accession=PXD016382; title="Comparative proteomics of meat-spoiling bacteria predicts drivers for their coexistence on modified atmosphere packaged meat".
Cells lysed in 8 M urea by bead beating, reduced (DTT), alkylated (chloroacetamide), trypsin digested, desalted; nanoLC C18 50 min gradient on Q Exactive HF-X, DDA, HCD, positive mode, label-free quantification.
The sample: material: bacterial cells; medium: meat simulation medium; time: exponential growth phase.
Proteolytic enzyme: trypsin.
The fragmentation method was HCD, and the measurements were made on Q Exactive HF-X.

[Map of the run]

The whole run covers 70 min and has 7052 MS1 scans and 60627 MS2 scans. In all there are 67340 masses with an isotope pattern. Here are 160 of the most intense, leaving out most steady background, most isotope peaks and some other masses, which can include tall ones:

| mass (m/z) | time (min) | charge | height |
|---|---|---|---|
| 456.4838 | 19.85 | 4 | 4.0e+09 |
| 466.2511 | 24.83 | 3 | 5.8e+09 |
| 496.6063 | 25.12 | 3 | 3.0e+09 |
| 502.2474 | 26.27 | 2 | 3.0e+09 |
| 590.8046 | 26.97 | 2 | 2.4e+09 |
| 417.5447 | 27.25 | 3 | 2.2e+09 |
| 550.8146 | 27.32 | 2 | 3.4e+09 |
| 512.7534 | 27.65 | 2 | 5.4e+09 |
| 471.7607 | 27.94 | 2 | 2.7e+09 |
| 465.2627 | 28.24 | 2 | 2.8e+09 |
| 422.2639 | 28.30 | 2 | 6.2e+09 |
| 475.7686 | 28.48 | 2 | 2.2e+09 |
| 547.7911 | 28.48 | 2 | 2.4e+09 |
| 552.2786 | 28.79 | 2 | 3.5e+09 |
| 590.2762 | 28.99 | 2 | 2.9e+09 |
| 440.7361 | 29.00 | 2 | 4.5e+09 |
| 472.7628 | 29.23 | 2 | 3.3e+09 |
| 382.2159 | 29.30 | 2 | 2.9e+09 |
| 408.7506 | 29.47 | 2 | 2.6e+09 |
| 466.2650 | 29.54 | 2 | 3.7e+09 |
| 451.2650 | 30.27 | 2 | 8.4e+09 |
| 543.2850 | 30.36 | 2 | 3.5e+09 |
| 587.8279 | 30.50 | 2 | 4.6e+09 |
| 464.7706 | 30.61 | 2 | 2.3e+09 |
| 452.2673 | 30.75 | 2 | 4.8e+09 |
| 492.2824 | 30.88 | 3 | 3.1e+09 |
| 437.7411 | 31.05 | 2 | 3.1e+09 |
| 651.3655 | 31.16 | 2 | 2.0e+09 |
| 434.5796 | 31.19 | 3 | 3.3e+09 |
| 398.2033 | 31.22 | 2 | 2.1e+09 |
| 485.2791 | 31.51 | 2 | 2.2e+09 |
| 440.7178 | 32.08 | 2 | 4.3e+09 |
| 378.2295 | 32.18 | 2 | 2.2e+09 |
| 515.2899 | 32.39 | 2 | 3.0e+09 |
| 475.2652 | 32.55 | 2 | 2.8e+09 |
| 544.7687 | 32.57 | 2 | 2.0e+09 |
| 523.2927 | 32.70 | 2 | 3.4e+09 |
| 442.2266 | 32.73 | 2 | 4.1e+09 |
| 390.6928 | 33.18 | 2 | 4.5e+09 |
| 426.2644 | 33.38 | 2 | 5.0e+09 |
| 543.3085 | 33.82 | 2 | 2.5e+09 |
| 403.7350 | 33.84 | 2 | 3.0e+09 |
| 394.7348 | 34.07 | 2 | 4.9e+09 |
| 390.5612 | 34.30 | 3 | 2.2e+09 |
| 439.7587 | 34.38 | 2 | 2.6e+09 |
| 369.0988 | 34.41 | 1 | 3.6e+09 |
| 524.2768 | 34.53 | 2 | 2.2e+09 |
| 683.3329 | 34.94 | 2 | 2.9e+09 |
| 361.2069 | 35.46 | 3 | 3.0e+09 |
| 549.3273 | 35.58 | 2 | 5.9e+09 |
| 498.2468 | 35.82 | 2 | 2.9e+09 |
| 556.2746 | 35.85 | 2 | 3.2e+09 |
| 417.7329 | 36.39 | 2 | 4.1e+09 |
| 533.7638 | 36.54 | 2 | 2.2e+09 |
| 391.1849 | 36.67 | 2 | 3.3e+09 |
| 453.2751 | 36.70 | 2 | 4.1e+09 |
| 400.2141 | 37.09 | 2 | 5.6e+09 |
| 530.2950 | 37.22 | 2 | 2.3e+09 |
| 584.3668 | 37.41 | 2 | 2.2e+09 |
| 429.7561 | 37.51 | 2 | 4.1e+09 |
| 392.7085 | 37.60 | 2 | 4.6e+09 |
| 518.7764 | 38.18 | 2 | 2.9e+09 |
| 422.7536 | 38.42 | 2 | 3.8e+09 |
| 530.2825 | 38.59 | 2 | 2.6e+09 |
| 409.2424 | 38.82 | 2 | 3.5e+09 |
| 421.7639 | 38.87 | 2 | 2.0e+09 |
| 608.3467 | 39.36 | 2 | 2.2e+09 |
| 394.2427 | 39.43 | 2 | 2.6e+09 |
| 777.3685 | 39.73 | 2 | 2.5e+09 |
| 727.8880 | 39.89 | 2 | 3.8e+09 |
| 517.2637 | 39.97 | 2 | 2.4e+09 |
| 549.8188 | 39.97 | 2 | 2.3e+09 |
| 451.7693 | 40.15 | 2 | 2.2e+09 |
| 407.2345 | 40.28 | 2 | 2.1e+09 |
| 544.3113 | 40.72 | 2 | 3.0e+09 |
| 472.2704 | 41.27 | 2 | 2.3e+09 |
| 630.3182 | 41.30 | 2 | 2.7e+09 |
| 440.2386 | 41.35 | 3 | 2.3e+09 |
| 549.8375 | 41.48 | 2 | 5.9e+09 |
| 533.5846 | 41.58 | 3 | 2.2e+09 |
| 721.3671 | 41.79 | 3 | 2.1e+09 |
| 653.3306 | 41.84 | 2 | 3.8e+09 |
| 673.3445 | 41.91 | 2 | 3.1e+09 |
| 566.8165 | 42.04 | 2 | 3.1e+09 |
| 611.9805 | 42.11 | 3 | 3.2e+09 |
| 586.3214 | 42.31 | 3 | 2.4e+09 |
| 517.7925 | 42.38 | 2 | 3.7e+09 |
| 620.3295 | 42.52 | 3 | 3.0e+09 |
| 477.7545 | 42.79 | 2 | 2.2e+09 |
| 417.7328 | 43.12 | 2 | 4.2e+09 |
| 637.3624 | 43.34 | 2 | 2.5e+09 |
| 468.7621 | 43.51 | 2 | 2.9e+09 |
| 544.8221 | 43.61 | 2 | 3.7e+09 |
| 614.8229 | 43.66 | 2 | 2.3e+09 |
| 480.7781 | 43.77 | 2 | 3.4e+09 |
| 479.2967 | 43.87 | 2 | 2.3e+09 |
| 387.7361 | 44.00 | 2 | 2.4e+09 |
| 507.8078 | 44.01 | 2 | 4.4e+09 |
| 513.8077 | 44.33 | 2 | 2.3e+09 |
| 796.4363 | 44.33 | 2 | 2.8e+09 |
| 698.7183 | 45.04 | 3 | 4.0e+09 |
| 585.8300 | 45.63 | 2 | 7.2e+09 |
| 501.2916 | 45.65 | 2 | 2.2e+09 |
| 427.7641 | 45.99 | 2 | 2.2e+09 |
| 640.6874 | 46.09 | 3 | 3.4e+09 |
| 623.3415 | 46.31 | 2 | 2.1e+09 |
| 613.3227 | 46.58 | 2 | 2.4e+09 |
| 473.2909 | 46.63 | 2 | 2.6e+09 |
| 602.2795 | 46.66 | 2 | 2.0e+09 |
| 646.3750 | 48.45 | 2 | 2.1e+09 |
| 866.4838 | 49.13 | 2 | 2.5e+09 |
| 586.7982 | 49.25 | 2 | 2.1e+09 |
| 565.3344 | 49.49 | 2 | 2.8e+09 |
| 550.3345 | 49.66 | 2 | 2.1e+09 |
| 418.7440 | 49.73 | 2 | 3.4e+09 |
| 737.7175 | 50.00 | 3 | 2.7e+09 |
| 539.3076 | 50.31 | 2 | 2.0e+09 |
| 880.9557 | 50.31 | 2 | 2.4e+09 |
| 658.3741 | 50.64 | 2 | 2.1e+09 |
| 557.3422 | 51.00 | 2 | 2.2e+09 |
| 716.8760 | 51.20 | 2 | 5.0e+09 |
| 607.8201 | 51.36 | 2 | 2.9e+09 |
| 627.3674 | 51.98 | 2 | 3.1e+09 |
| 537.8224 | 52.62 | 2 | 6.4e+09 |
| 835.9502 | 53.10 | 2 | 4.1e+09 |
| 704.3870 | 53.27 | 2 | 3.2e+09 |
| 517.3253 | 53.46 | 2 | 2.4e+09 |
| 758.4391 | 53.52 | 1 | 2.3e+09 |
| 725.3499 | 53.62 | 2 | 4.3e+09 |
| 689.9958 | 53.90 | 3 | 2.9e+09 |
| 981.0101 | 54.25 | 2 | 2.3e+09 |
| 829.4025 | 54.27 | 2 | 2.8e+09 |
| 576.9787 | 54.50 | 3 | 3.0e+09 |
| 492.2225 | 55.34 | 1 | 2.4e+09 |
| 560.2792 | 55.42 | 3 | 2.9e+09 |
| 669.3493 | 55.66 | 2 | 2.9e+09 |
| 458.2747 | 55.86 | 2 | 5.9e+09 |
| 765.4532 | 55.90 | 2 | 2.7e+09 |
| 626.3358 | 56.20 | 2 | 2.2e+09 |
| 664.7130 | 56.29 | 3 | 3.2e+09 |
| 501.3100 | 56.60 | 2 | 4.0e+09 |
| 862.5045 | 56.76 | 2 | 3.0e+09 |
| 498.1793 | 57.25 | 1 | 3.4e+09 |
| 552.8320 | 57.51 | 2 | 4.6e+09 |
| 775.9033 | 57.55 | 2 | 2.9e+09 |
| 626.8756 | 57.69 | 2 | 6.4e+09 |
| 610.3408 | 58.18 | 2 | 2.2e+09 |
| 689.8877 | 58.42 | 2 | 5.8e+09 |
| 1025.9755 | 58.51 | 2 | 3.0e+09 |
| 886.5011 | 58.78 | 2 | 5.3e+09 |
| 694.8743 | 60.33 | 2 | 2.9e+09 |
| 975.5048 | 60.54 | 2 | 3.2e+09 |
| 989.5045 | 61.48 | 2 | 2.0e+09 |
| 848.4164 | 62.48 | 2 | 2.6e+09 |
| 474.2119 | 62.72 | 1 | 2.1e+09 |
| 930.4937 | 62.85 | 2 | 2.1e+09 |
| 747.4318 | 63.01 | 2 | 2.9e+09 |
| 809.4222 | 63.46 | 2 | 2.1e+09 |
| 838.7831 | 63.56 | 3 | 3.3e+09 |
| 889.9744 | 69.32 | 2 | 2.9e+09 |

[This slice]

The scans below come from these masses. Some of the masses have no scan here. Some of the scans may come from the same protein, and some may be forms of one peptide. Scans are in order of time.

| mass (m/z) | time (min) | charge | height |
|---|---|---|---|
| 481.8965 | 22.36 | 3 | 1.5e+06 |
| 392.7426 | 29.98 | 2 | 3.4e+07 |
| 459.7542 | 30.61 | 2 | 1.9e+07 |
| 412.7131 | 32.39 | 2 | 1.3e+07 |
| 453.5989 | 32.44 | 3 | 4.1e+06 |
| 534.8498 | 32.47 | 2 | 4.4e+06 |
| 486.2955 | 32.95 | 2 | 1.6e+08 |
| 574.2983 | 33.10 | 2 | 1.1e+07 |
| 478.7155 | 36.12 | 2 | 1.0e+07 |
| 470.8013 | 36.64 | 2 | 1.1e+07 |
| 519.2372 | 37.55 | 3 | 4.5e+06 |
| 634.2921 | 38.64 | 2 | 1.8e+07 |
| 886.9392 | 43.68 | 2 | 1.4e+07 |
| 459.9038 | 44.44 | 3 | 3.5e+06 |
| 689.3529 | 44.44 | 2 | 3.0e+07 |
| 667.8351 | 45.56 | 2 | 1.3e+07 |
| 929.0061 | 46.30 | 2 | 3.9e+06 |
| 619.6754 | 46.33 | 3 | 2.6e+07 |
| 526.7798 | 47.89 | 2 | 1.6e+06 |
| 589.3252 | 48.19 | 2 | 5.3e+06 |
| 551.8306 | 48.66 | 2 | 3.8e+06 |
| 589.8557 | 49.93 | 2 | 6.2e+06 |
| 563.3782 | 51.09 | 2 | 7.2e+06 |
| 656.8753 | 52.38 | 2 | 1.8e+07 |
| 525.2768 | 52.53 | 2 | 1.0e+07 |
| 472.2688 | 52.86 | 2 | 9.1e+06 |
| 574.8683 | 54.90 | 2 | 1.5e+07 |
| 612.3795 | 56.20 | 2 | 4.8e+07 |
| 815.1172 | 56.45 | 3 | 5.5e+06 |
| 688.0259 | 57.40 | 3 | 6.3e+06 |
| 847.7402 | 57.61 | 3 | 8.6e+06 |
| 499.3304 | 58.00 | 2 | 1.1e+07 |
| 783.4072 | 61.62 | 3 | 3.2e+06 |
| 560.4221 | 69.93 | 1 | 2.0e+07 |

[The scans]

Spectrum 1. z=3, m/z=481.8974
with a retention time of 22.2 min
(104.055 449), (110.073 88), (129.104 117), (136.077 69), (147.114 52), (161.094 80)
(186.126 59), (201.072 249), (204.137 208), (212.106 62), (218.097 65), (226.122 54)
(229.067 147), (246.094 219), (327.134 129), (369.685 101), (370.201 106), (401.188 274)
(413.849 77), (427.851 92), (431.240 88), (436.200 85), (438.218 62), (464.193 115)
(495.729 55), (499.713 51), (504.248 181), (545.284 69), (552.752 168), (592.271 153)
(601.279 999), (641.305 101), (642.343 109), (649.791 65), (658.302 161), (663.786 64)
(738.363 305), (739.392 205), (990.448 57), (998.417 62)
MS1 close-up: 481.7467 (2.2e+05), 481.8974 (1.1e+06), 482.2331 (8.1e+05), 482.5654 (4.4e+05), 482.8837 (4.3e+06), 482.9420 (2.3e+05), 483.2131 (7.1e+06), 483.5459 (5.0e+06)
Assigned peaks: [(110.073, "immonium H"), (136.077, "immonium Y"), (161.094, "a2+"), (370.201, "y7++"), (431.240, "y4+"), (545.284, "y5+"), (642.343, "y6+"), (739.392, "y7+")]
Candidate sequences:
1) TSESHYPPNGAQR	90%
From: RNA pseudouridylate synthase (KII88_00110, A0AB35FWI0)

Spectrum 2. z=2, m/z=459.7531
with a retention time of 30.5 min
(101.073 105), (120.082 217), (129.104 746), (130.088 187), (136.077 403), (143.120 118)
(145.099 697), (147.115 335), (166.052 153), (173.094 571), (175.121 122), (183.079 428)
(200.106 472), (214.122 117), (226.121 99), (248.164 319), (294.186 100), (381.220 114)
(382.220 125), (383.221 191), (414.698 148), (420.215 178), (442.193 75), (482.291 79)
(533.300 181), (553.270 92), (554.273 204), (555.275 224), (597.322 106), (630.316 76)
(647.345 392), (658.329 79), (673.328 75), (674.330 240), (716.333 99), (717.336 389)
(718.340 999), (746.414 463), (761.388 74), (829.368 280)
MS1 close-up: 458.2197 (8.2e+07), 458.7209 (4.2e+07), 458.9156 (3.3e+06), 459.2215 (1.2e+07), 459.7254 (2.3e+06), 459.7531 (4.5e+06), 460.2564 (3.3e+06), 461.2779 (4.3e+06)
Assigned peaks: [(129.104, "y1-H2O+"), (130.088, "y1-NH3+"), (145.099, "a2+"), (147.115, "y1+"), (173.094, "b2+"), (248.164, "y2+"), (420.215, "y4+"), (533.300, "y5+"), (630.316, "y6-NH3+"), (647.345, "y6+"), (746.414, "y7+")]
Candidate sequences:
1) TAVNLGDTK	99%
From: 3-dehydroquinate synthase (aroB, A0AB35G176)

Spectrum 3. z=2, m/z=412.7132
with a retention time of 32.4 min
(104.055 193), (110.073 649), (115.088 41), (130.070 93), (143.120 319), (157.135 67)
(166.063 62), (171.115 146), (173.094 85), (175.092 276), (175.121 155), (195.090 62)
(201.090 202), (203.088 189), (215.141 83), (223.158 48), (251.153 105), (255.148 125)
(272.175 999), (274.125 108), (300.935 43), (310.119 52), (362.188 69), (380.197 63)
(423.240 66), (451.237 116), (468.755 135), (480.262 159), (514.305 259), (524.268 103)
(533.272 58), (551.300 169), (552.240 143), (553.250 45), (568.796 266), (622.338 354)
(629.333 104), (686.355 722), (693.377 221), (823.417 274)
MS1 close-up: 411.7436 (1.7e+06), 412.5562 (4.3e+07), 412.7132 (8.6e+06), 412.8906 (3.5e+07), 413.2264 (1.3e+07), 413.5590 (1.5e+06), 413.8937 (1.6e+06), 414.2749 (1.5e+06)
Assigned peaks: [(104.055, "immonium M"), (175.092, "a2+"), (175.121, "y1+"), (203.088, "b2+"), (274.125, "b3+"), (423.240, "y3+"), (480.262, "y4+"), (551.300, "y5+"), (622.338, "y6+"), (693.377, "y7+")]
Candidate sequences:
1) MAAAGFTR	99%
From: 3-dehydroquinate synthase (aroB, A0AB35G176)
Apparently also in the isolation window: VAEIHGDIEPR/3 at m/z 412.56, with b2+ 171.115, y2+ 272.175, y4+ 514.305, y5+ 629.333, y6+ 686.355, y7+ 823.417

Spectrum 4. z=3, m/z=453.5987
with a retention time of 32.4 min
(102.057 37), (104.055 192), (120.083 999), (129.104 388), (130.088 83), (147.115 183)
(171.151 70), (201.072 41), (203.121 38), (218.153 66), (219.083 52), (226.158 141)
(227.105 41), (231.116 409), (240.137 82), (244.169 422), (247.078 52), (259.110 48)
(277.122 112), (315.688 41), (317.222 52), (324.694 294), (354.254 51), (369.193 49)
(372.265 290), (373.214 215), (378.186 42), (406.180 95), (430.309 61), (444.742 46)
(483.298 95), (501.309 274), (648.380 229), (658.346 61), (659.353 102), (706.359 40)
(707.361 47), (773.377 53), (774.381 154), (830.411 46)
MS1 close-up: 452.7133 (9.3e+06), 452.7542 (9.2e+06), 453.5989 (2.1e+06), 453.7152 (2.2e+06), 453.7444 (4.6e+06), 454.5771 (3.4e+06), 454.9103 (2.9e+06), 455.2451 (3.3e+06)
Assigned peaks: [(102.057, "immonium E"), (129.104, "y1-H2O+"), (130.088, "y1-NH3+"), (147.115, "y1+"), (218.153, "y2+"), (317.222, "y3+"), (430.309, "y4+"), (830.411, "b8+")]
Candidate sequences:
1) LDRETSGAVIVAK	90%
From: RNA pseudouridylate synthase (KII88_00110, A0AB35FWI0)

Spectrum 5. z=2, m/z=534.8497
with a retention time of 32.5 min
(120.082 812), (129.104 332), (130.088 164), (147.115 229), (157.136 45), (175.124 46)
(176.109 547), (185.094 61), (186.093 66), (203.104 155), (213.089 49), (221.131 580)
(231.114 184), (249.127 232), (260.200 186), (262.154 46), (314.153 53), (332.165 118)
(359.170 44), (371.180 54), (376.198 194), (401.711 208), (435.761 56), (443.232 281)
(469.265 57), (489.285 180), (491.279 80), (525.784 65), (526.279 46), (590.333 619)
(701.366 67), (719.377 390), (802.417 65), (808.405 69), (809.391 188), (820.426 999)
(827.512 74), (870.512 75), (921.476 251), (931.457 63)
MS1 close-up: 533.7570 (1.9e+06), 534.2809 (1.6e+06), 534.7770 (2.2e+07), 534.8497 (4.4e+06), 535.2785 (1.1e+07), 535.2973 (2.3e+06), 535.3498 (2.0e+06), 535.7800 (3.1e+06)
Assigned peaks: [(129.104, "y1-H2O+"), (130.088, "y1-NH3+"), (147.115, "y1+"), (827.512, "y8+")]
Candidate sequences:
1) KIGSPVIVQK	45%
From: 3-dehydroquinate synthase (aroB, A0AB35G176), if the peptide is right

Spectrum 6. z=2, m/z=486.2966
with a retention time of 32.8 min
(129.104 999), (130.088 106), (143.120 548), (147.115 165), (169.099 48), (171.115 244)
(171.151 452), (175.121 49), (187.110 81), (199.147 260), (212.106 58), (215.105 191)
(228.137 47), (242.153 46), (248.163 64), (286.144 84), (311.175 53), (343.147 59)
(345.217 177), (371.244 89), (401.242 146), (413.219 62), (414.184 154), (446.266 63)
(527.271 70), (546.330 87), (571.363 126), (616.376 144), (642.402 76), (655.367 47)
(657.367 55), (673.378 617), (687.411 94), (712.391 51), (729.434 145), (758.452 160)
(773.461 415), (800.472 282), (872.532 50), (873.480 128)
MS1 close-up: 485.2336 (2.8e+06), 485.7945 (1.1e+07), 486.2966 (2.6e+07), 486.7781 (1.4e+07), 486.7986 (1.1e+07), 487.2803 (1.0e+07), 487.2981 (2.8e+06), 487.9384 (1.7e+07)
Assigned peaks: [(129.104, "y1-H2O+"), (130.088, "y1-NH3+"), (143.120, "a2+"), (147.115, "y1+"), (171.115, "b2+"), (343.147, "internal PNM"), (401.242, "y7++"), (414.184, "internal PNMA"), (527.271, "internal PNMAI"), (673.378, "y6+"), (712.391, "b7+")]
Candidate sequences:
1) GLKPNMAIK	99%
From: Ribosomal RNA small subunit methyltransferase I (rsmI, A0AB35G1K7)
Apparently also in the isolation window: VDAAGLTPTK/2 at m/z 486.78, with b2+ 215.105, y2+ 248.163, b3+ 286.144, y3+ 345.217, y4+ 446.266, y6+ 616.376, y7+ 687.411, y8+ 758.452, y9+ 873.480

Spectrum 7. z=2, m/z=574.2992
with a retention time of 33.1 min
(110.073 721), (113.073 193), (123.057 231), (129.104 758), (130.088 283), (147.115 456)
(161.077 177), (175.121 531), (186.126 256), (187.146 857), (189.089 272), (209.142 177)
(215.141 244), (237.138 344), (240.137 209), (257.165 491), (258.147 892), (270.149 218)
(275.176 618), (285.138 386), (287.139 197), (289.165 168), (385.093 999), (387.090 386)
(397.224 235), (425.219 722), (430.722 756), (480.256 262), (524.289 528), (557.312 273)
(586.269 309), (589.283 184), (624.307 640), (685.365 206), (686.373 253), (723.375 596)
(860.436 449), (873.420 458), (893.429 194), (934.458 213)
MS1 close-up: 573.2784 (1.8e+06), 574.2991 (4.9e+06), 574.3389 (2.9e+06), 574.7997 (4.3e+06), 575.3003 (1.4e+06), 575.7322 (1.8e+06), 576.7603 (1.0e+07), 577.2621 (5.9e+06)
Assigned peaks: [(110.073, "immonium H"), (129.104, "y1-H2O+"), (130.088, "y1-NH3+"), (147.115, "y1+"), (189.089, "b2+"), (209.142, "internal VH-CO"), (237.138, "internal VH"), (257.165, "y2-H2O+"), (258.147, "y2-NH3+"), (270.149, "b3-H2O+"), (275.176, "y2+"), (397.224, "a4+"), (425.219, "b4+"), (430.722, "y7++"), (480.256, "y8++"), (524.289, "b5+"), (624.307, "y5+"), (723.375, "y6+"), (860.436, "y7+"), (873.420, "b8+")]
Candidate sequences:
1) STVHVSFDQK	99%
From: 3-dehydroquinate synthase (aroB, A0AB35G176)

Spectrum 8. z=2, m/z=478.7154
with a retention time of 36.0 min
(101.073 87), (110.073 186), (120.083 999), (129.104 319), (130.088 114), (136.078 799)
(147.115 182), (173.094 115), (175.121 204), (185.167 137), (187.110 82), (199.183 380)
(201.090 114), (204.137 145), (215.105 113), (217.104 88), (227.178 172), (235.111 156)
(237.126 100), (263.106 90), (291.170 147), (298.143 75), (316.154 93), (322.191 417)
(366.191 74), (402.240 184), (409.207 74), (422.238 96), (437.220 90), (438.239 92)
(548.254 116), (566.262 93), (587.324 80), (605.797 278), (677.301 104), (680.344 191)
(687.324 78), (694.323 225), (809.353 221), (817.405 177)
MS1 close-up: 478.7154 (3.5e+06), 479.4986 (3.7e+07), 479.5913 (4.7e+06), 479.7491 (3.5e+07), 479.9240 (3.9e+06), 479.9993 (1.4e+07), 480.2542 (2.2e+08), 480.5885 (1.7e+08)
Assigned peaks: [(101.073, "immonium Q"), (120.083, "immonium F"), (175.121, "y1+"), (235.111, "a2+"), (263.106, "b2+"), (322.191, "y2+"), (437.220, "y3+"), (548.254, "y4-H2O+"), (566.262, "y4+"), (677.301, "y5-NH3+"), (694.323, "y5+"), (809.353, "y6+")]
Candidate sequences:
1) FDQEDFR	99%
From: RNA pseudouridylate synthase (KII88_00110, A0AB35FWI0)

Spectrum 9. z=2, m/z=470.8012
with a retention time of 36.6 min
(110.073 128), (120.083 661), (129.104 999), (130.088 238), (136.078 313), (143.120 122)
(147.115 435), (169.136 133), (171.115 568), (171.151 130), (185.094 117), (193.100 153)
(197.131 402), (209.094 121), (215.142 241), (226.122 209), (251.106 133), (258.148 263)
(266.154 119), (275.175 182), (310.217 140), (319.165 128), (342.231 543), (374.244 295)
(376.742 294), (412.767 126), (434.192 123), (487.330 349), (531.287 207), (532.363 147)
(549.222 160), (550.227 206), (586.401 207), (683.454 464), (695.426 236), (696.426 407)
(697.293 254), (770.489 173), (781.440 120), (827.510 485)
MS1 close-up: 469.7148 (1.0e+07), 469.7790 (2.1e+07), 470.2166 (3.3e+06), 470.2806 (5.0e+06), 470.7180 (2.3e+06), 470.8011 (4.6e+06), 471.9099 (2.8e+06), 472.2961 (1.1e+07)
Assigned peaks: [(129.104, "y1-H2O+"), (130.088, "y1-NH3+"), (143.120, "a2+"), (147.115, "y1+"), (169.136, "internal PV-CO"), (171.115, "b2+"), (185.094, "internal SP"), (197.131, "internal PV"), (258.148, "b3+"), (275.175, "y2+"), (310.217, "internal PVI"), (342.231, "y6++"), (374.244, "y3+"), (376.742, "y7-H2O++"), (487.330, "y4+"), (586.401, "y5+"), (683.454, "y6+"), (770.489, "y7+"), (827.510, "y8+")]
Candidate sequences:
1) IGSPVIVQK	99%
From: 3-dehydroquinate synthase (aroB, A0AB35G176)

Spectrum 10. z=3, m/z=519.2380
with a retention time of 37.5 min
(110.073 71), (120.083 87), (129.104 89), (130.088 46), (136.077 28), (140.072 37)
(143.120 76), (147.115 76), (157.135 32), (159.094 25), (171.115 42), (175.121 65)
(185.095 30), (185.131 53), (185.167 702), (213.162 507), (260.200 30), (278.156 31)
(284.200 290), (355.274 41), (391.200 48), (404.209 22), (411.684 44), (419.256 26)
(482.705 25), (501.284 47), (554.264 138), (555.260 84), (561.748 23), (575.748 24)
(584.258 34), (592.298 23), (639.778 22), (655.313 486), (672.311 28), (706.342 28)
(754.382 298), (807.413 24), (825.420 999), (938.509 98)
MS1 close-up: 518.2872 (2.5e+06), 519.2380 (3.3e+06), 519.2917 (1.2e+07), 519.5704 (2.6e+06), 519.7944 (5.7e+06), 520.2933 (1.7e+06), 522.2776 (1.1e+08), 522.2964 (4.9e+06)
Assigned peaks: [(110.073, "immonium H"), (120.083, "immonium F"), (129.104, "y1-H2O+"), (130.088, "y1-NH3+"), (147.115, "y1+"), (159.094, "immonium W"), (185.095, "a2+"), (278.156, "y2+"), (482.705, "b8++"), (555.260, "y8++"), (575.748, "b9++"), (584.258, "b5+"), (592.298, "y4+"), (639.778, "b10++"), (672.311, "y10++"), (706.342, "y5+")]
Candidate sequences:
1) (pyro)-QTSFHEHNWQMK	90%
From: Ribosomal RNA small subunit methyltransferase I (rsmI, A0AB35G1K7)

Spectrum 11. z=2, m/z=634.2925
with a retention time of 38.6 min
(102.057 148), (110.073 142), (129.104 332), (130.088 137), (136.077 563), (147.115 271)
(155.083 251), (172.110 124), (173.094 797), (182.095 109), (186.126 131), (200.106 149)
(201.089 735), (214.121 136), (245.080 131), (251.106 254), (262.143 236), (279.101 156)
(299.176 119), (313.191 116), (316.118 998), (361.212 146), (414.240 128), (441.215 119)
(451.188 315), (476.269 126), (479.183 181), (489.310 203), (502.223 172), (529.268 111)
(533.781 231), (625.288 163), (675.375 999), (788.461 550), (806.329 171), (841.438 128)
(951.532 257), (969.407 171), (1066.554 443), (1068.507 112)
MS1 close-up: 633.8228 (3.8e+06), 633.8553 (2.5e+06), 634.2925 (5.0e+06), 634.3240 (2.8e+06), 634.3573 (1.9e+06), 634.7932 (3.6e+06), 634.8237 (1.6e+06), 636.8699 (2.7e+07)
Assigned peaks: [(110.073, "immonium H"), (136.077, "immonium Y"), (172.110, "a2+"), (182.095, "b2-H2O+"), (200.106, "b2+"), (299.176, "b3+"), (441.215, "y4+"), (502.223, "b9-H2O++"), (625.288, "p-H2O++"), (969.407, "y8+")]
Candidate sequences:
1) QAVYSDYHGID	90%
From: Ribosomal RNA small subunit methyltransferase I (rsmI, A0AB35G1K7)

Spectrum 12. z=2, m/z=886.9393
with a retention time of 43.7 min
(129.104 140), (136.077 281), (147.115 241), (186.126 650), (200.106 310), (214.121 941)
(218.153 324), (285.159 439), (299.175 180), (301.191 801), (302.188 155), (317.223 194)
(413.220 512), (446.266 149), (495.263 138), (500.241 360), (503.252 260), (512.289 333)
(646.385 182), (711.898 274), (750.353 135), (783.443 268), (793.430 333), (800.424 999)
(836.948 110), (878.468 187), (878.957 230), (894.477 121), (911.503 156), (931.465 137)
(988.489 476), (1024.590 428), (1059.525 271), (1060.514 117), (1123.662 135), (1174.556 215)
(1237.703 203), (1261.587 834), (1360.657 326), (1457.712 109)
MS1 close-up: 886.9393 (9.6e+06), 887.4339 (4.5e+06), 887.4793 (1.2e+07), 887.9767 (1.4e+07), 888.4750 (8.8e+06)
Assigned peaks: [(129.104, "y1-H2O+"), (147.115, "y1+"), (186.126, "a2+"), (200.106, "internal AQ"), (214.121, "b2+"), (285.159, "b3+"), (299.175, "internal VAQ"), (301.191, "y3+"), (413.220, "b4+"), (495.263, "b5-NH3+"), (500.241, "internal PSISD"), (503.252, "y5+"), (512.289, "b5+"), (800.424, "y8+"), (931.465, "y9+"), (988.489, "y10+"), (1059.525, "y11+"), (1174.556, "y12+"), (1261.587, "y13+"), (1360.657, "y14+")]
Candidate sequences:
1) NVAQVSDAGMPSISDPGK	99%
From: Ribosomal RNA small subunit methyltransferase I (rsmI, A0AB35G1K7)

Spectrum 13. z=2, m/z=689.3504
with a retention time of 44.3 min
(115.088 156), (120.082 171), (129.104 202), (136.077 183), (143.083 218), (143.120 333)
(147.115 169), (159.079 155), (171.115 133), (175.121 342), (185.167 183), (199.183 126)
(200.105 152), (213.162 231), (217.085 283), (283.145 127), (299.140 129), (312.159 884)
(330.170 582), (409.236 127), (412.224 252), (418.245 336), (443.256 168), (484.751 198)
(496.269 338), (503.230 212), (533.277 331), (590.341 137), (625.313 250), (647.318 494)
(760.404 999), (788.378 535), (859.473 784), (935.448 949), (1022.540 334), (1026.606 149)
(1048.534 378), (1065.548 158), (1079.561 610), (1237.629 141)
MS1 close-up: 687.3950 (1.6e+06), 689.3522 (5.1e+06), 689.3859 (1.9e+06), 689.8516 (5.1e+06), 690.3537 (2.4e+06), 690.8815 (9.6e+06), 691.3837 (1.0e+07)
Assigned peaks: [(120.082, "immonium F"), (136.077, "immonium Y"), (175.121, "y1+"), (217.085, "b2+"), (312.159, "b3-H2O+"), (330.170, "b3+"), (409.236, "y3+"), (443.256, "b4+"), (496.269, "y4+"), (625.313, "y5+"), (788.378, "y6+"), (935.448, "y7+"), (1048.534, "y8+")]
Candidate sequences:
1) DTIIFYESPHR	99%
From: Ribosomal RNA small subunit methyltransferase I (rsmI, A0AB35G1K7)

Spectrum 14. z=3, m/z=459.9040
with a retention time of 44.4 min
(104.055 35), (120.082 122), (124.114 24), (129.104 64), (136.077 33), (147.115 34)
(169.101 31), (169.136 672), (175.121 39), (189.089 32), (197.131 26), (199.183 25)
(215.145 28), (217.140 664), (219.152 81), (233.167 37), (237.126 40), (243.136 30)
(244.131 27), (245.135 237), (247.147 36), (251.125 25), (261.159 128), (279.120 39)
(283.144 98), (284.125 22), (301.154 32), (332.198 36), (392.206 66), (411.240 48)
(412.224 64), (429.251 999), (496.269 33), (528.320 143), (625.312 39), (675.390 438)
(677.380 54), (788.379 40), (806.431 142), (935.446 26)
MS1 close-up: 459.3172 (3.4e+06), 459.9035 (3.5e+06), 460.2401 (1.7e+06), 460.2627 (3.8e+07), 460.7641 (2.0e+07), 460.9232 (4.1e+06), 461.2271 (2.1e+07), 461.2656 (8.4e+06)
Same neutral mass as scan 13, in a different charge state and at about the same time. Shared peaks include scan 13's y1+, y4+, y5+, y6+ and y7+.
Assigned peaks: [(120.082, "immonium F"), (136.077, "immonium Y"), (175.121, "y1+"), (189.089, "a2+"), (392.206, "y3-NH3+"), (496.269, "y4+"), (625.312, "y5+"), (788.379, "y6+"), (935.446, "y7+")]
Candidate sequences:
1) DTIIFYESPHR	90%
From: Ribosomal RNA small subunit methyltransferase I (rsmI, A0AB35G1K7)
Apparently also in the isolation window: LMFVPANK/2 at m/z 460.26, with y1+ 147.115, b2+ 245.135, y2+ 261.159, y3+ 332.198, y4+ 429.251, y5+ 528.320, y6+ 675.390, y7+ 806.431

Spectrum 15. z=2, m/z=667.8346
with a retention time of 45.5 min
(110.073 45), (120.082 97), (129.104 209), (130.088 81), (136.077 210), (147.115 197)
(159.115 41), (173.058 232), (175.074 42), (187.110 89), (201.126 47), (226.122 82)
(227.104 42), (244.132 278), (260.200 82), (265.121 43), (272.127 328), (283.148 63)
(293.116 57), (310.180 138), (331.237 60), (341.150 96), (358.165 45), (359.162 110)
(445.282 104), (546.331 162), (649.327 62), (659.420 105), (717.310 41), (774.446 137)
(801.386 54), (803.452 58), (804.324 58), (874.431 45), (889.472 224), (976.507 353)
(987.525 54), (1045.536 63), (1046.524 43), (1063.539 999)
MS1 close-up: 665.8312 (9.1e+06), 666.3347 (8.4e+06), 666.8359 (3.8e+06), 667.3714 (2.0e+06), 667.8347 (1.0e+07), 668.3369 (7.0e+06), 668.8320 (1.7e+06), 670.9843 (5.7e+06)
Assigned peaks: [(129.104, "y1-H2O+"), (130.088, "y1-NH3+"), (147.115, "y1+"), (159.115, "internal VS-CO"), (173.058, "b2+"), (175.074, "internal SS"), (187.110, "internal VS"), (244.132, "a3+"), (260.200, "y2+"), (272.127, "b3+"), (331.237, "y3+"), (341.150, "b4-H2O+"), (359.162, "b4+"), (445.282, "y4+"), (546.331, "y5+"), (659.420, "y6+"), (774.446, "y7+"), (889.472, "y8+"), (976.507, "y9+"), (1045.536, "y10-H2O+"), (1063.539, "y10+")]
Candidate sequences:
1) DGVSSDDLTNALK	99%
From: 3-dehydroquinate synthase (aroB, A0AB35G176)

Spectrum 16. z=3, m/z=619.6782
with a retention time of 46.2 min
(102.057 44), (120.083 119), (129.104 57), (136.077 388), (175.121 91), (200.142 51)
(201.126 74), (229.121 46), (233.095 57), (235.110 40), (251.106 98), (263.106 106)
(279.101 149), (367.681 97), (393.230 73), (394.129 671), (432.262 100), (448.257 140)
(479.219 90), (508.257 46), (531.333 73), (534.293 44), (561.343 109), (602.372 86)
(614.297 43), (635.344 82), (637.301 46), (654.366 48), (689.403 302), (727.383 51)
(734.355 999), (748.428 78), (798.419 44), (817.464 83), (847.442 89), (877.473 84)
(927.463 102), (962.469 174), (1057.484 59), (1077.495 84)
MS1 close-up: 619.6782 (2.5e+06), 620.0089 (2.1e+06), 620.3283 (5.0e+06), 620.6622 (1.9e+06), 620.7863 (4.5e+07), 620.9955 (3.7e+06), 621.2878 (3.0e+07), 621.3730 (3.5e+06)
Assigned peaks: [(102.057, "immonium E"), (175.121, "y1+"), (235.110, "b4-NH3++"), (448.257, "y4+"), (561.343, "y5+"), (614.297, "b5+"), (689.403, "y6+"), (727.383, "b6+"), (798.419, "b7+"), (817.464, "y7+"), (927.463, "b8+")]
Candidate sequences:
1) KNNEQLAELQQLSSVR	90%
From: Ribosomal RNA small subunit methyltransferase I (rsmI, A0AB35G1K7)

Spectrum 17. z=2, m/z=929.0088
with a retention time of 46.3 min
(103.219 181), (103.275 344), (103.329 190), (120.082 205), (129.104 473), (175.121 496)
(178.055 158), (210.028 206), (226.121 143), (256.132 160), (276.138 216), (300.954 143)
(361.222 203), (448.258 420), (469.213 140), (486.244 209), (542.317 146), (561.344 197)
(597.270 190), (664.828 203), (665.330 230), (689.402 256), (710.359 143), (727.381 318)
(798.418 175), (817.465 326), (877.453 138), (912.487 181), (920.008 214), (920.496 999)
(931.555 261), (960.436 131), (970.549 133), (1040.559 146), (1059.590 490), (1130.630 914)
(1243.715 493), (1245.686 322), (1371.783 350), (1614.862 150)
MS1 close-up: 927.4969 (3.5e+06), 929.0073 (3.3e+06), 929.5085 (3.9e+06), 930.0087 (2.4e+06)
The same neutral mass as scan 16, in a different charge state and at about the same time. Shared peaks include that scan's b6+, b7+, y1+, y4+, y5+, y6+ and y7+.
Assigned peaks: [(175.121, "y1+"), (226.121, "b2-NH3+"), (361.222, "y3+"), (448.258, "y4+"), (469.213, "b4-NH3+"), (561.344, "y5+"), (597.270, "b5-NH3+"), (689.402, "y6+"), (710.359, "b6-NH3+"), (727.381, "b6+"), (798.418, "b7+"), (817.465, "y7+"), (920.008, "p-H2O++"), (920.496, "p-NH3++"), (1040.559, "b9+"), (1059.590, "y9+"), (1130.630, "y10+"), (1243.715, "y11+"), (1371.783, "y12+"), (1614.862, "y14+")]
Candidate sequences:
1) KNNEQLAELQQLSSVR	99%
From: Ribosomal RNA small subunit methyltransferase I (rsmI, A0AB35G1K7)

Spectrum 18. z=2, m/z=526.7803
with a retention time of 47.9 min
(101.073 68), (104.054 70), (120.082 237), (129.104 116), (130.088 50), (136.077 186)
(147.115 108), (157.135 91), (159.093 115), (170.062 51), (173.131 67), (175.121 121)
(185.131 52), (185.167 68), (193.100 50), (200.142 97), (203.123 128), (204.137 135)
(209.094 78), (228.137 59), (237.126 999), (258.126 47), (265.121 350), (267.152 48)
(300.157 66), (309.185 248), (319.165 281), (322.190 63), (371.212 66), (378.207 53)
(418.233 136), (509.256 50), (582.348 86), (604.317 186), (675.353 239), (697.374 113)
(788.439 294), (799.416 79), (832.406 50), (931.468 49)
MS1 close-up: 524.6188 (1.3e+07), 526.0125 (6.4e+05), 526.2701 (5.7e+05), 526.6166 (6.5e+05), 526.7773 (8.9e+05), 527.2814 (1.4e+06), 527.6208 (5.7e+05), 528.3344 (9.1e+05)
Assigned peaks: [(129.104, "y1-H2O+"), (130.088, "y1-NH3+"), (136.077, "immonium Y"), (147.115, "y1+"), (157.135, "internal LA-CO"), (159.093, "immonium W"), (185.131, "internal LA"), (204.137, "y2+"), (237.126, "a2+"), (258.126, "internal AW"), (265.121, "b2+"), (319.165, "y3+"), (371.212, "internal LAW"), (378.207, "b3+"), (418.233, "y4+"), (604.317, "y5+"), (675.353, "y6+"), (788.439, "y7+")]
Candidate sequences:
1) TYLAWVN(deam)GK	99%
From: RNA pseudouridylate synthase (KII88_00110, A0AB35FWI0)

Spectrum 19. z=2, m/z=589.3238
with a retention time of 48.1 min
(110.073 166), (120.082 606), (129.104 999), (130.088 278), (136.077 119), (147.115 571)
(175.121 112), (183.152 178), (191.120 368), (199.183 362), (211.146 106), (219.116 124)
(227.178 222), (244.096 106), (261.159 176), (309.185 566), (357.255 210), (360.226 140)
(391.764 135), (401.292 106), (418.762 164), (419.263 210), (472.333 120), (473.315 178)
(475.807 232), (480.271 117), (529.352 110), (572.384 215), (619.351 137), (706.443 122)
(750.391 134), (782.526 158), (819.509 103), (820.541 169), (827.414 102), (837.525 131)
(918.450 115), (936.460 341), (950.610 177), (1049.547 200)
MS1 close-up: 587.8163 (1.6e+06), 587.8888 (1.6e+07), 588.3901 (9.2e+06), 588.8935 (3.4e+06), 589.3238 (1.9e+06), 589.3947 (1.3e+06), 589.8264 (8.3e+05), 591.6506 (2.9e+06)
Assigned peaks: [(120.082, "immonium F"), (129.104, "y1-H2O+"), (130.088, "y1-NH3+"), (147.115, "y1+"), (619.351, "y5+"), (750.391, "y6+"), (918.450, "b8+"), (936.460, "y8+"), (1049.547, "y9+")]
Candidate sequences:
1) KLADMPDFIK	99%
From: 3-dehydroquinate synthase (aroB, A0AB35G176)

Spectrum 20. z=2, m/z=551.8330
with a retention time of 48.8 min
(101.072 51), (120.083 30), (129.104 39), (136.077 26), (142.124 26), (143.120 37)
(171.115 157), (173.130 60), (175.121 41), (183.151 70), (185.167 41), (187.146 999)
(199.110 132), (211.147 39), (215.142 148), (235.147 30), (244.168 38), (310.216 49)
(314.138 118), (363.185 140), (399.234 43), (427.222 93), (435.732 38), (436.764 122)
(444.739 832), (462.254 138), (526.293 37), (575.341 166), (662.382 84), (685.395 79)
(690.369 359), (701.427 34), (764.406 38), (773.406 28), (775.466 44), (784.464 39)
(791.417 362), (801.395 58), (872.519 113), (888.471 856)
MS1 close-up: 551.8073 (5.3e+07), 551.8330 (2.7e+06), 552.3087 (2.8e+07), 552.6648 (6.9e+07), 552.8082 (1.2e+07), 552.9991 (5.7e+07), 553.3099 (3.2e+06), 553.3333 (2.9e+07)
Assigned peaks: [(173.130, "a2+"), (701.427, "y7+")]
Candidate sequences:
1) SLTVAGELIAK via the M+1 peak	35%
From: 3-dehydroquinate synthase (aroB, A0AB35G176), if the peptide is right

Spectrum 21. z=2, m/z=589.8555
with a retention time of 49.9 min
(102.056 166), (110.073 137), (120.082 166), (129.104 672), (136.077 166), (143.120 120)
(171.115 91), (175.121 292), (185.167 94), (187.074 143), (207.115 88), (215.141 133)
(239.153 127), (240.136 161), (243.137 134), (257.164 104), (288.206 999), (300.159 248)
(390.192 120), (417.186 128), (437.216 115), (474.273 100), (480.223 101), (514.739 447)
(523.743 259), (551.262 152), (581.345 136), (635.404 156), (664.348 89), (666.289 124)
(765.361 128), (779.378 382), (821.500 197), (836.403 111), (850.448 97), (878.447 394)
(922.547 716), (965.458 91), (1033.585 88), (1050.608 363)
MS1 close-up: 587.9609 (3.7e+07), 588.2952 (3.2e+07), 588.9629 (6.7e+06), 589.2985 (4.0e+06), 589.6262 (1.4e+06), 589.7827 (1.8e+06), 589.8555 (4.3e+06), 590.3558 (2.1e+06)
Assigned peaks: [(120.082, "immonium F"), (175.121, "y1+"), (239.153, "b2-H2O+"), (240.136, "b2-NH3+"), (257.164, "b2+"), (288.206, "y2+"), (581.345, "p-NH3++"), (821.500, "y7+"), (922.547, "y8+"), (1033.585, "y9-NH3+"), (1050.608, "y9+")]
Candidate sequences:
1) KQTSVFSLLR	95%
From: Phosphatidylglycerol lysyltransferase (mprF, A0AB35FY52)

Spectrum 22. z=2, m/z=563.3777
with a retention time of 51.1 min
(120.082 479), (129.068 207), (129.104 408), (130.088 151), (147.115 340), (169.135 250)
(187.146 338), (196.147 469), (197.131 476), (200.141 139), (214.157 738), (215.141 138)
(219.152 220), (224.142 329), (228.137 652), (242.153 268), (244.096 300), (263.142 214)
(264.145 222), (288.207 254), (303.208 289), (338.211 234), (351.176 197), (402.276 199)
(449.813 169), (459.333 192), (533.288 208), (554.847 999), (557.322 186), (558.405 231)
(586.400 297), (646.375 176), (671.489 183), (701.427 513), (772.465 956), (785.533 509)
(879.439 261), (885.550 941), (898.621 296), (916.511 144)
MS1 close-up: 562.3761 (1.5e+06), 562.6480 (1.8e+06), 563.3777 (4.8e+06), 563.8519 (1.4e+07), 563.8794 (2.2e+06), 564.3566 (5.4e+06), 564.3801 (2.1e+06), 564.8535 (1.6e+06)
Assigned peaks: [(129.104, "y1-H2O+"), (130.088, "y1-NH3+"), (147.115, "y1+"), (200.141, "a3+"), (228.137, "b3+"), (449.813, "y8++"), (459.333, "y4+"), (558.405, "y5+"), (671.489, "y6+"), (785.533, "y7+"), (898.621, "y8+")]
Candidate sequences:
1) GGILNLVALKK	99%
From: 3-dehydroquinate synthase (aroB, A0AB35G176)

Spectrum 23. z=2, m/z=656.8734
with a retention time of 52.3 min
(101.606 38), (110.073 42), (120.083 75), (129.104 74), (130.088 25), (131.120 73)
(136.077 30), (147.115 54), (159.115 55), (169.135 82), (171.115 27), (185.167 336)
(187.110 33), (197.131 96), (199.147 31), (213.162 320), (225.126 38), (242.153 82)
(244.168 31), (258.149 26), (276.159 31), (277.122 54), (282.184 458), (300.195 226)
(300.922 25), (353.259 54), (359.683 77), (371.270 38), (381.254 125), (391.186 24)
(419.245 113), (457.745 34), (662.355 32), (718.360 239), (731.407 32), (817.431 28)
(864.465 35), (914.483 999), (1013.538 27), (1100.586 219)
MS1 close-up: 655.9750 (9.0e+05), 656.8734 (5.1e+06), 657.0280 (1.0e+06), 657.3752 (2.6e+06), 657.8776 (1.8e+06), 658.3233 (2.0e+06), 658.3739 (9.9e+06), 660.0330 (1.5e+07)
Assigned peaks: [(120.083, "immonium F"), (159.115, "internal VS-CO"), (169.135, "internal VP-CO"), (185.167, "a2+"), (187.110, "internal VS"), (197.131, "internal VP"), (213.162, "b2+"), (282.184, "b3-H2O+"), (300.195, "b3+"), (359.683, "y6++"), (381.254, "b4-H2O+"), (419.245, "y3+"), (457.745, "y8++"), (718.360, "y6+"), (817.431, "y7+"), (914.483, "y8+"), (1100.586, "y10+")]
Candidate sequences:
1) IVSVPVPSDFPR	99%
From: RNA pseudouridylate synthase (KII88_00110, A0AB35FWI0)

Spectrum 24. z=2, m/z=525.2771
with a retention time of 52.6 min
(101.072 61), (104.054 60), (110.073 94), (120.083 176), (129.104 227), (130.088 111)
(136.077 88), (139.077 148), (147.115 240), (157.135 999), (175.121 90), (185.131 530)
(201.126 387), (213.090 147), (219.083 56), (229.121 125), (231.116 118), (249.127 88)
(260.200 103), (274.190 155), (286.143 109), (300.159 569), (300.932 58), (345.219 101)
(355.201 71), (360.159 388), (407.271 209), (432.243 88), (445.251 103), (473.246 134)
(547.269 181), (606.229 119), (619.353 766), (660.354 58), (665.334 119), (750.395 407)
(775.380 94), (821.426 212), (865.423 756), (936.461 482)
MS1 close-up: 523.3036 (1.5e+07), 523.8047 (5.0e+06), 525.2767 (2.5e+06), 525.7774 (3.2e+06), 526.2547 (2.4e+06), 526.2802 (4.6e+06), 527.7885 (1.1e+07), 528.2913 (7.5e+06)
Relative to scan 19, this peptide measures about 128.09 Da lighter. The peaks in common include that scan's y1+, y5+, y6+ and y8+.
Assigned peaks: [(104.054, "immonium M"), (120.083, "immonium F"), (129.104, "y1-H2O+"), (130.088, "y1-NH3+"), (147.115, "y1+"), (157.135, "a2+"), (185.131, "b2+"), (213.090, "internal PD"), (260.200, "y2+"), (300.159, "b3+"), (360.159, "internal PDF"), (407.271, "y3+"), (473.246, "internal PDFI"), (619.353, "y5+"), (750.395, "y6+"), (865.423, "y7+"), (936.461, "y8+")]
Candidate sequences:
1) LADMPDFIK	99%
From: 3-dehydroquinate synthase (aroB, A0AB35G176)

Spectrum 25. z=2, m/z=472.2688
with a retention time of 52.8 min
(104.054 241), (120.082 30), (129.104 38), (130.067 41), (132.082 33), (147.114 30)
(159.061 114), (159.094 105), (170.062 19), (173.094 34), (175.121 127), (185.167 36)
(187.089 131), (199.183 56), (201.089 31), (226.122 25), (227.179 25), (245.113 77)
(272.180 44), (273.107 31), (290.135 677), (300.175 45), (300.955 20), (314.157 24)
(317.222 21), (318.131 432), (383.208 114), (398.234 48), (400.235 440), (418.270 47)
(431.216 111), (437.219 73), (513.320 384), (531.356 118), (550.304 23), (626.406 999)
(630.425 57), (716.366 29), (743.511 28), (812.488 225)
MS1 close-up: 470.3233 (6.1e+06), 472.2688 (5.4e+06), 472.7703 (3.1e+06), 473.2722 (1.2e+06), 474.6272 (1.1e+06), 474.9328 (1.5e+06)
Assigned peaks: [(104.054, "immonium M"), (159.094, "immonium W"), (175.121, "y1+"), (199.183, "internal LL-CO"), (226.122, "internal PQ"), (227.179, "internal LL"), (272.180, "internal WL-CO"), (290.135, "a2+"), (300.175, "internal WL"), (318.131, "b2+"), (383.208, "y3-NH3+"), (398.234, "y6-NH3++"), (400.235, "y3+"), (431.216, "b3+"), (513.320, "y4+"), (626.406, "y5+"), (812.488, "y6+")]
Candidate sequences:
1) MWLLPQR	99%
From: RNA pseudouridylate synthase (KII88_00110, A0AB35FWI0)

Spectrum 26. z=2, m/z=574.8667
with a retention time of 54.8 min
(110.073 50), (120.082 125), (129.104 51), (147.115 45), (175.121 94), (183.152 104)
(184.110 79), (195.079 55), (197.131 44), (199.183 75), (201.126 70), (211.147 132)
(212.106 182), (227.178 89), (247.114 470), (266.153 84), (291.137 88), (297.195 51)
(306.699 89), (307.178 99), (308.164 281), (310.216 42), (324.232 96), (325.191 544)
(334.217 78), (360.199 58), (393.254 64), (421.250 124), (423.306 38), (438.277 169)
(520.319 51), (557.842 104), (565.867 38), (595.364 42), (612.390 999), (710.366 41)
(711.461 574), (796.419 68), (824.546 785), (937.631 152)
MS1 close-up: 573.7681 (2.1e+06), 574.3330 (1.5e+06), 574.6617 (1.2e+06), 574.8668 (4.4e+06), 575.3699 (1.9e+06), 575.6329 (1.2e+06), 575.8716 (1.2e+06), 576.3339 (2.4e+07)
Assigned peaks: [(175.121, "y1+"), (183.152, "internal PI-CO"), (184.110, "a2+"), (195.079, "b2-NH3+"), (197.131, "internal VP"), (199.183, "internal II-CO"), (211.147, "internal PI"), (212.106, "b2+"), (227.178, "internal II"), (297.195, "a3+"), (306.699, "y5++"), (307.178, "b3-H2O+"), (308.164, "b3-NH3+"), (310.216, "internal IVP"), (324.232, "internal PII"), (325.191, "b3+"), (421.250, "b4-NH3+"), (438.277, "b4+"), (520.319, "b5-NH3+"), (565.867, "p-H2O++"), (595.364, "y5-NH3+"), (612.390, "y5+"), (711.461, "y6+"), (824.546, "y7+"), (937.631, "y8+")]
Candidate sequences:
1) NPIIVPILNR	99%
From: RNA pseudouridylate synthase (KII88_00110, A0AB35FWI0)

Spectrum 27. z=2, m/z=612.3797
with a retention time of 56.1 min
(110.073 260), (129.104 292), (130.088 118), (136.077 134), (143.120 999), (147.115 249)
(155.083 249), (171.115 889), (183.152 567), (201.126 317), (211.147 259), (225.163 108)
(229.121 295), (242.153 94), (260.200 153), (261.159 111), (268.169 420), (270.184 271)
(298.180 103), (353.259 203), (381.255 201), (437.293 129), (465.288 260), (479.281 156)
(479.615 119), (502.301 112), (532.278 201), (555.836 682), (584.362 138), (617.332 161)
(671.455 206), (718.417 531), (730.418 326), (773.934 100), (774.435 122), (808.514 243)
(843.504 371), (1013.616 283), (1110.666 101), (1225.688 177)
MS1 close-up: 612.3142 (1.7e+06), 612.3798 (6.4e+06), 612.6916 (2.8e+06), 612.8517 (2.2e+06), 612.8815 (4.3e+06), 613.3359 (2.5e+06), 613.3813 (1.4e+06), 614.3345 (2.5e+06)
Assigned peaks: [(129.104, "y1-H2O+"), (130.088, "y1-NH3+"), (147.115, "y1+"), (183.152, "a2+"), (211.147, "b2+"), (261.159, "y3+"), (268.169, "b3+"), (353.259, "a4+"), (381.255, "b4+"), (502.301, "y5+"), (555.836, "y11++"), (617.332, "y6+"), (730.418, "y7+"), (843.504, "y8+"), (1013.616, "y10+"), (1110.666, "y11+")]
Candidate sequences:
1) IPGIILDLQGGK	99%
From: Ribosomal RNA small subunit methyltransferase I (rsmI, A0AB35G1K7)

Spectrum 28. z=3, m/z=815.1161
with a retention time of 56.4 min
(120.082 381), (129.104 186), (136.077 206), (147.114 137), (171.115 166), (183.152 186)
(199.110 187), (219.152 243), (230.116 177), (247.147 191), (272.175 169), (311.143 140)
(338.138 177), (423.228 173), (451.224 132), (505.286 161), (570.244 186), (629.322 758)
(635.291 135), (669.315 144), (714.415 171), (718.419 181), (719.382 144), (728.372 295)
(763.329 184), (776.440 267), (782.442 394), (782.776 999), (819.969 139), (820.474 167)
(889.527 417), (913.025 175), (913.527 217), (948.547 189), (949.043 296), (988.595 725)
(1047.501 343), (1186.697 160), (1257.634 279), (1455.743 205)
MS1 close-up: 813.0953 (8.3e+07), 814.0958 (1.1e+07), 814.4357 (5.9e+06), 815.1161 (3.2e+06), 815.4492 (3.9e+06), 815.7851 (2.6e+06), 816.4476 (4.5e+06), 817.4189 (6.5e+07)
Assigned peaks: [(120.082, "immonium F"), (171.115, "internal IG"), (199.110, "internal PT"), (230.116, "internal QT"), (272.175, "y2+"), (629.322, "y11++"), (635.291, "y5+"), (718.419, "b14-H2O++"), (728.372, "y13++"), (776.440, "b7+"), (889.527, "b8+"), (988.595, "b9+"), (1047.501, "y9+"), (1186.697, "b11+"), (1257.634, "y11+"), (1455.743, "y13+")]
Candidate sequences:
1) KQTGTLFLVPTPIGNLQDM(ox)TPR	90%
From: Ribosomal RNA small subunit methyltransferase I (rsmI, A0AB35G1K7)

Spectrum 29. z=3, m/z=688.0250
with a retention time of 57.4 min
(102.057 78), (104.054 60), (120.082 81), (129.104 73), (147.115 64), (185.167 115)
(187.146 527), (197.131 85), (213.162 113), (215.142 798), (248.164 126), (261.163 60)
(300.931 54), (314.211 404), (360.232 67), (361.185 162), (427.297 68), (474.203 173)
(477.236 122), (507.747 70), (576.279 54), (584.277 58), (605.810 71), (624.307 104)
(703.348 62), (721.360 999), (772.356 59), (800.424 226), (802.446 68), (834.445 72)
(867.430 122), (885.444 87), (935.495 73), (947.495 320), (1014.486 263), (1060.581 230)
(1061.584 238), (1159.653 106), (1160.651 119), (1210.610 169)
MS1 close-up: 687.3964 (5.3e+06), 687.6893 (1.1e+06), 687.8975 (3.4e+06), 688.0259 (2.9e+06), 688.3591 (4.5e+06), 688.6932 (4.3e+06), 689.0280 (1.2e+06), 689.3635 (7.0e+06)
Assigned peaks: [(102.057, "immonium E"), (104.054, "immonium M"), (120.082, "immonium F"), (129.104, "y1-H2O+"), (147.115, "y1+"), (248.164, "y2+"), (361.185, "y7++"), (474.203, "internal PFGGD"), (477.236, "y5+"), (507.747, "b9++"), (584.277, "b5+"), (605.810, "b11-H2O++"), (624.307, "y6+"), (703.348, "y7-H2O+"), (721.360, "y7+"), (772.356, "b7+"), (834.445, "y8+"), (867.430, "b8-H2O+"), (885.444, "b8+"), (935.495, "y9+"), (1014.486, "b9+"), (1210.610, "b11-H2O+")]
Candidate sequences:
1) MMLHATSIELTIPFGGDTK	99%
From: RNA pseudouridylate synthase (KII88_00110, A0AB35FWI0)
Apparently also in the isolation window: TLVLFLPAQEDK/2 at m/z 687.40, with b2+ 215.142, b3+ 314.211, b4+ 427.297, y7+ 800.424, y8+ 947.495, y9+ 1060.581, y10+ 1159.653

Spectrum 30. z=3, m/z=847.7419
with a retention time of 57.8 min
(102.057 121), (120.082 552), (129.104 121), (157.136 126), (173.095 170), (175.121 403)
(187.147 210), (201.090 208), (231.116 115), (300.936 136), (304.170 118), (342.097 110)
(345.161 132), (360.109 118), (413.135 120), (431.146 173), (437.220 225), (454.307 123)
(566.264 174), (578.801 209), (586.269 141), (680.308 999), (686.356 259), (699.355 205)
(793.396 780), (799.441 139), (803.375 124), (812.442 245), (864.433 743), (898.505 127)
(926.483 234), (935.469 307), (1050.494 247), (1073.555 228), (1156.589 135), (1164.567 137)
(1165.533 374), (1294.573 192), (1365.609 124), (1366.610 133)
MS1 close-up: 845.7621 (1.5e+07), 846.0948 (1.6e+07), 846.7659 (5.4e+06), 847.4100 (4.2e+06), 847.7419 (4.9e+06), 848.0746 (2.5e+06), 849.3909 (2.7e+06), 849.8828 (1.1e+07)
Assigned peaks: [(102.057, "immonium E"), (120.082, "immonium F"), (129.104, "b2++"), (578.801, "b10-H2O++"), (799.441, "b7+"), (1156.589, "b10-H2O+")]
Candidate sequences:
1) KKAVDEQEVFAMYYDYDEAVK	60%
From: RNA helicase transcriptional accessory protein (tex, A0A1D2LP95, Brochothrix thermosphacta), if the peptide is right

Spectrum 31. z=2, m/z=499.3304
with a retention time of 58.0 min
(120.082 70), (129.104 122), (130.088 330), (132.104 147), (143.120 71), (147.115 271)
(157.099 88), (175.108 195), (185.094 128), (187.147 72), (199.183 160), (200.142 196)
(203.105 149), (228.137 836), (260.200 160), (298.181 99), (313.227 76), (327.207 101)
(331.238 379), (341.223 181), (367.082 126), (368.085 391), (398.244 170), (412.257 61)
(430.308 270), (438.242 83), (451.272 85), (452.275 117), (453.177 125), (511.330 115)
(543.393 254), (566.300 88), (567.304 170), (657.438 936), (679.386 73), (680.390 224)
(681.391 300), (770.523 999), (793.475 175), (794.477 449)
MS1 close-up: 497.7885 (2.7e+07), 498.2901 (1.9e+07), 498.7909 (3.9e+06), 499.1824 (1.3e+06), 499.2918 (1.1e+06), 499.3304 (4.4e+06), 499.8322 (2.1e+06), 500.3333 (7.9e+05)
Relative to scan 22, the neutral mass is about 128.09 Da lighter. Recurring here: scan 22's b3+ and y1+. Shifted by that mass: that scan's y4+ to 331.238 (y3+ here), y5+ to 430.308 (y4+ here), y6+ to 543.393 (y5+ here), y7+ to 657.438 (y6+ here), y8+ to 770.523 (y7+ here).
Assigned peaks: [(129.104, "y1-H2O+"), (130.088, "y1-NH3+"), (147.115, "y1+"), (200.142, "a3+"), (228.137, "b3+"), (260.200, "y2+"), (313.227, "y3-H2O+"), (327.207, "internal NLV"), (331.238, "y3+"), (341.223, "b4+"), (398.244, "internal GILN"), (430.308, "y4+"), (438.242, "b5-NH3+"), (543.393, "y5+"), (657.438, "y6+"), (770.523, "y7+")]
Candidate sequences:
1) GGILNLVALK	99%
From: 3-dehydroquinate synthase (aroB, A0AB35G176)

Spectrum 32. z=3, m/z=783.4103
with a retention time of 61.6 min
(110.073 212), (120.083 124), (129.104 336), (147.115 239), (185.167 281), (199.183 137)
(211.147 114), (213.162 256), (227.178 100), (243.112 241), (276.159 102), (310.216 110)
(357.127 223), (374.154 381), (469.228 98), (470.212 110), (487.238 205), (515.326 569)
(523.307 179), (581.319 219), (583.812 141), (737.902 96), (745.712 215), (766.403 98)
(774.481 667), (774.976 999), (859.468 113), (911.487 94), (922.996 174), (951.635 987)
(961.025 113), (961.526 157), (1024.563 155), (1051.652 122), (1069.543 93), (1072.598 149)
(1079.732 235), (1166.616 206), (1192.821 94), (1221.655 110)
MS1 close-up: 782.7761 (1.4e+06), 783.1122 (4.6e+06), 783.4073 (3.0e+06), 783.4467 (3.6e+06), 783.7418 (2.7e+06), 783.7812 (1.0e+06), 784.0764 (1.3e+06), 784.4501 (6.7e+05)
Assigned peaks: [(120.083, "immonium F"), (129.104, "y1-H2O+"), (147.115, "y1+"), (357.127, "b3-NH3+"), (374.154, "b3+"), (469.228, "b4-H2O+"), (470.212, "b4-NH3+"), (487.238, "b4+"), (581.319, "y10-NH3++")]
Candidate sequences:
1) QMNLQFTGSYFGEIRKDSVK	35%

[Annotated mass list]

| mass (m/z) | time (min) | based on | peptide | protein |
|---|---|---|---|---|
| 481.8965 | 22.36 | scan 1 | TSESHYPPNGAQR | RNA pseudouridylate synthase (A0AB35FWI0) |
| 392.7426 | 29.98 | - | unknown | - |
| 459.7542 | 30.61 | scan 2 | TAVNLGDTK | aroB |
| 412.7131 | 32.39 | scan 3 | MAAAGFTR | aroB |
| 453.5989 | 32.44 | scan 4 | LDRETSGAVIVAK | RNA pseudouridylate synthase (A0AB35FWI0) |
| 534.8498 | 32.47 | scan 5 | KIGSPVIVQK (only a guess) | aroB, if the peptide is right |
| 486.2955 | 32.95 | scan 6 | GLKPNMAIK | rsmI |
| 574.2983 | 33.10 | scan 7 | STVHVSFDQK | aroB |
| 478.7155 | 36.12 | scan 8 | FDQEDFR | RNA pseudouridylate synthase (A0AB35FWI0) |
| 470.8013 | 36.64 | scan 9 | IGSPVIVQK | aroB |
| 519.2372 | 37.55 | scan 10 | (pyro)-QTSFHEHNWQMK | rsmI |
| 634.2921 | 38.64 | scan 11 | QAVYSDYHGID | rsmI |
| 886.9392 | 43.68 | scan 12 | NVAQVSDAGMPSISDPGK | rsmI |
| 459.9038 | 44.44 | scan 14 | DTIIFYESPHR | rsmI |
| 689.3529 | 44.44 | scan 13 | DTIIFYESPHR | rsmI |
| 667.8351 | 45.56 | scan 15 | DGVSSDDLTNALK | aroB |
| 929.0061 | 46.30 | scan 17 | KNNEQLAELQQLSSVR | rsmI |
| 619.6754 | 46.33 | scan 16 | KNNEQLAELQQLSSVR | rsmI |
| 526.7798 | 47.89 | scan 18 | TYLAWVN(deam)GK | RNA pseudouridylate synthase (A0AB35FWI0) |
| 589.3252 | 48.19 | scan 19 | KLADMPDFIK | aroB |
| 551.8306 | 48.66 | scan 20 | SLTVAGELIAK via the M+1 peak (only a guess) | aroB, if the peptide is right |
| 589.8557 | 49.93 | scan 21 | KQTSVFSLLR | mprF |
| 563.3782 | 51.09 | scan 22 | GGILNLVALKK | aroB |
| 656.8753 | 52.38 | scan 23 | IVSVPVPSDFPR | RNA pseudouridylate synthase (A0AB35FWI0) |
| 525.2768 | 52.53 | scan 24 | LADMPDFIK | aroB |
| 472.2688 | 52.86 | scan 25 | MWLLPQR | RNA pseudouridylate synthase (A0AB35FWI0) |
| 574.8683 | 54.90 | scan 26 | NPIIVPILNR | RNA pseudouridylate synthase (A0AB35FWI0) |
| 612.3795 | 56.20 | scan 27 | IPGIILDLQGGK | rsmI |
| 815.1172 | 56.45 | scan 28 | KQTGTLFLVPTPIGNLQDM(ox)TPR | rsmI |
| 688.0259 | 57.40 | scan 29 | MMLHATSIELTIPFGGDTK | RNA pseudouridylate synthase (A0AB35FWI0) |
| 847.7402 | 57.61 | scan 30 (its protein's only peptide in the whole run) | KKAVDEQEVFAMYYDYDEAVK (uncertain) | tex, if the peptide is right (rests on one peptide) |
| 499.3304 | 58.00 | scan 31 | GGILNLVALK | aroB |
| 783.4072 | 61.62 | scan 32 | QMNLQFTGSYFGEIRKDSVK (only a guess) | - |
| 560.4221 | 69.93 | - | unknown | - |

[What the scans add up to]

- Scans 1, 4, 8, 18, 23, 25, 26 and 29: 8 peptides of RNA pseudouridylate synthase (KII88_00110, A0AB35FWI0). These scans cover residues 26-32, 66-85, 145-167, 177-185 and 271-301 of its 306 residues.
- Scans 2, 3, 7, 9, 15, 19, 22, 24 and 31: 9 peptides of 3-dehydroquinate synthase (aroB, A0AB35G176). These scans cover residues 2-11, 89-96, 144-152, 280-292 and 324-353 of its 353 residues. Scans 5 and 20 may belong here too.
- Scans 6, 10, 11, 12, 13, 14, 16, 17, 27 and 28: 8 peptides of Ribosomal RNA small subunit methyltransferase I (rsmI, A0AB35G1K7). These scans cover residues 10-31, 63-104, 149-175, 262-270 and 281-291 of its 291 residues.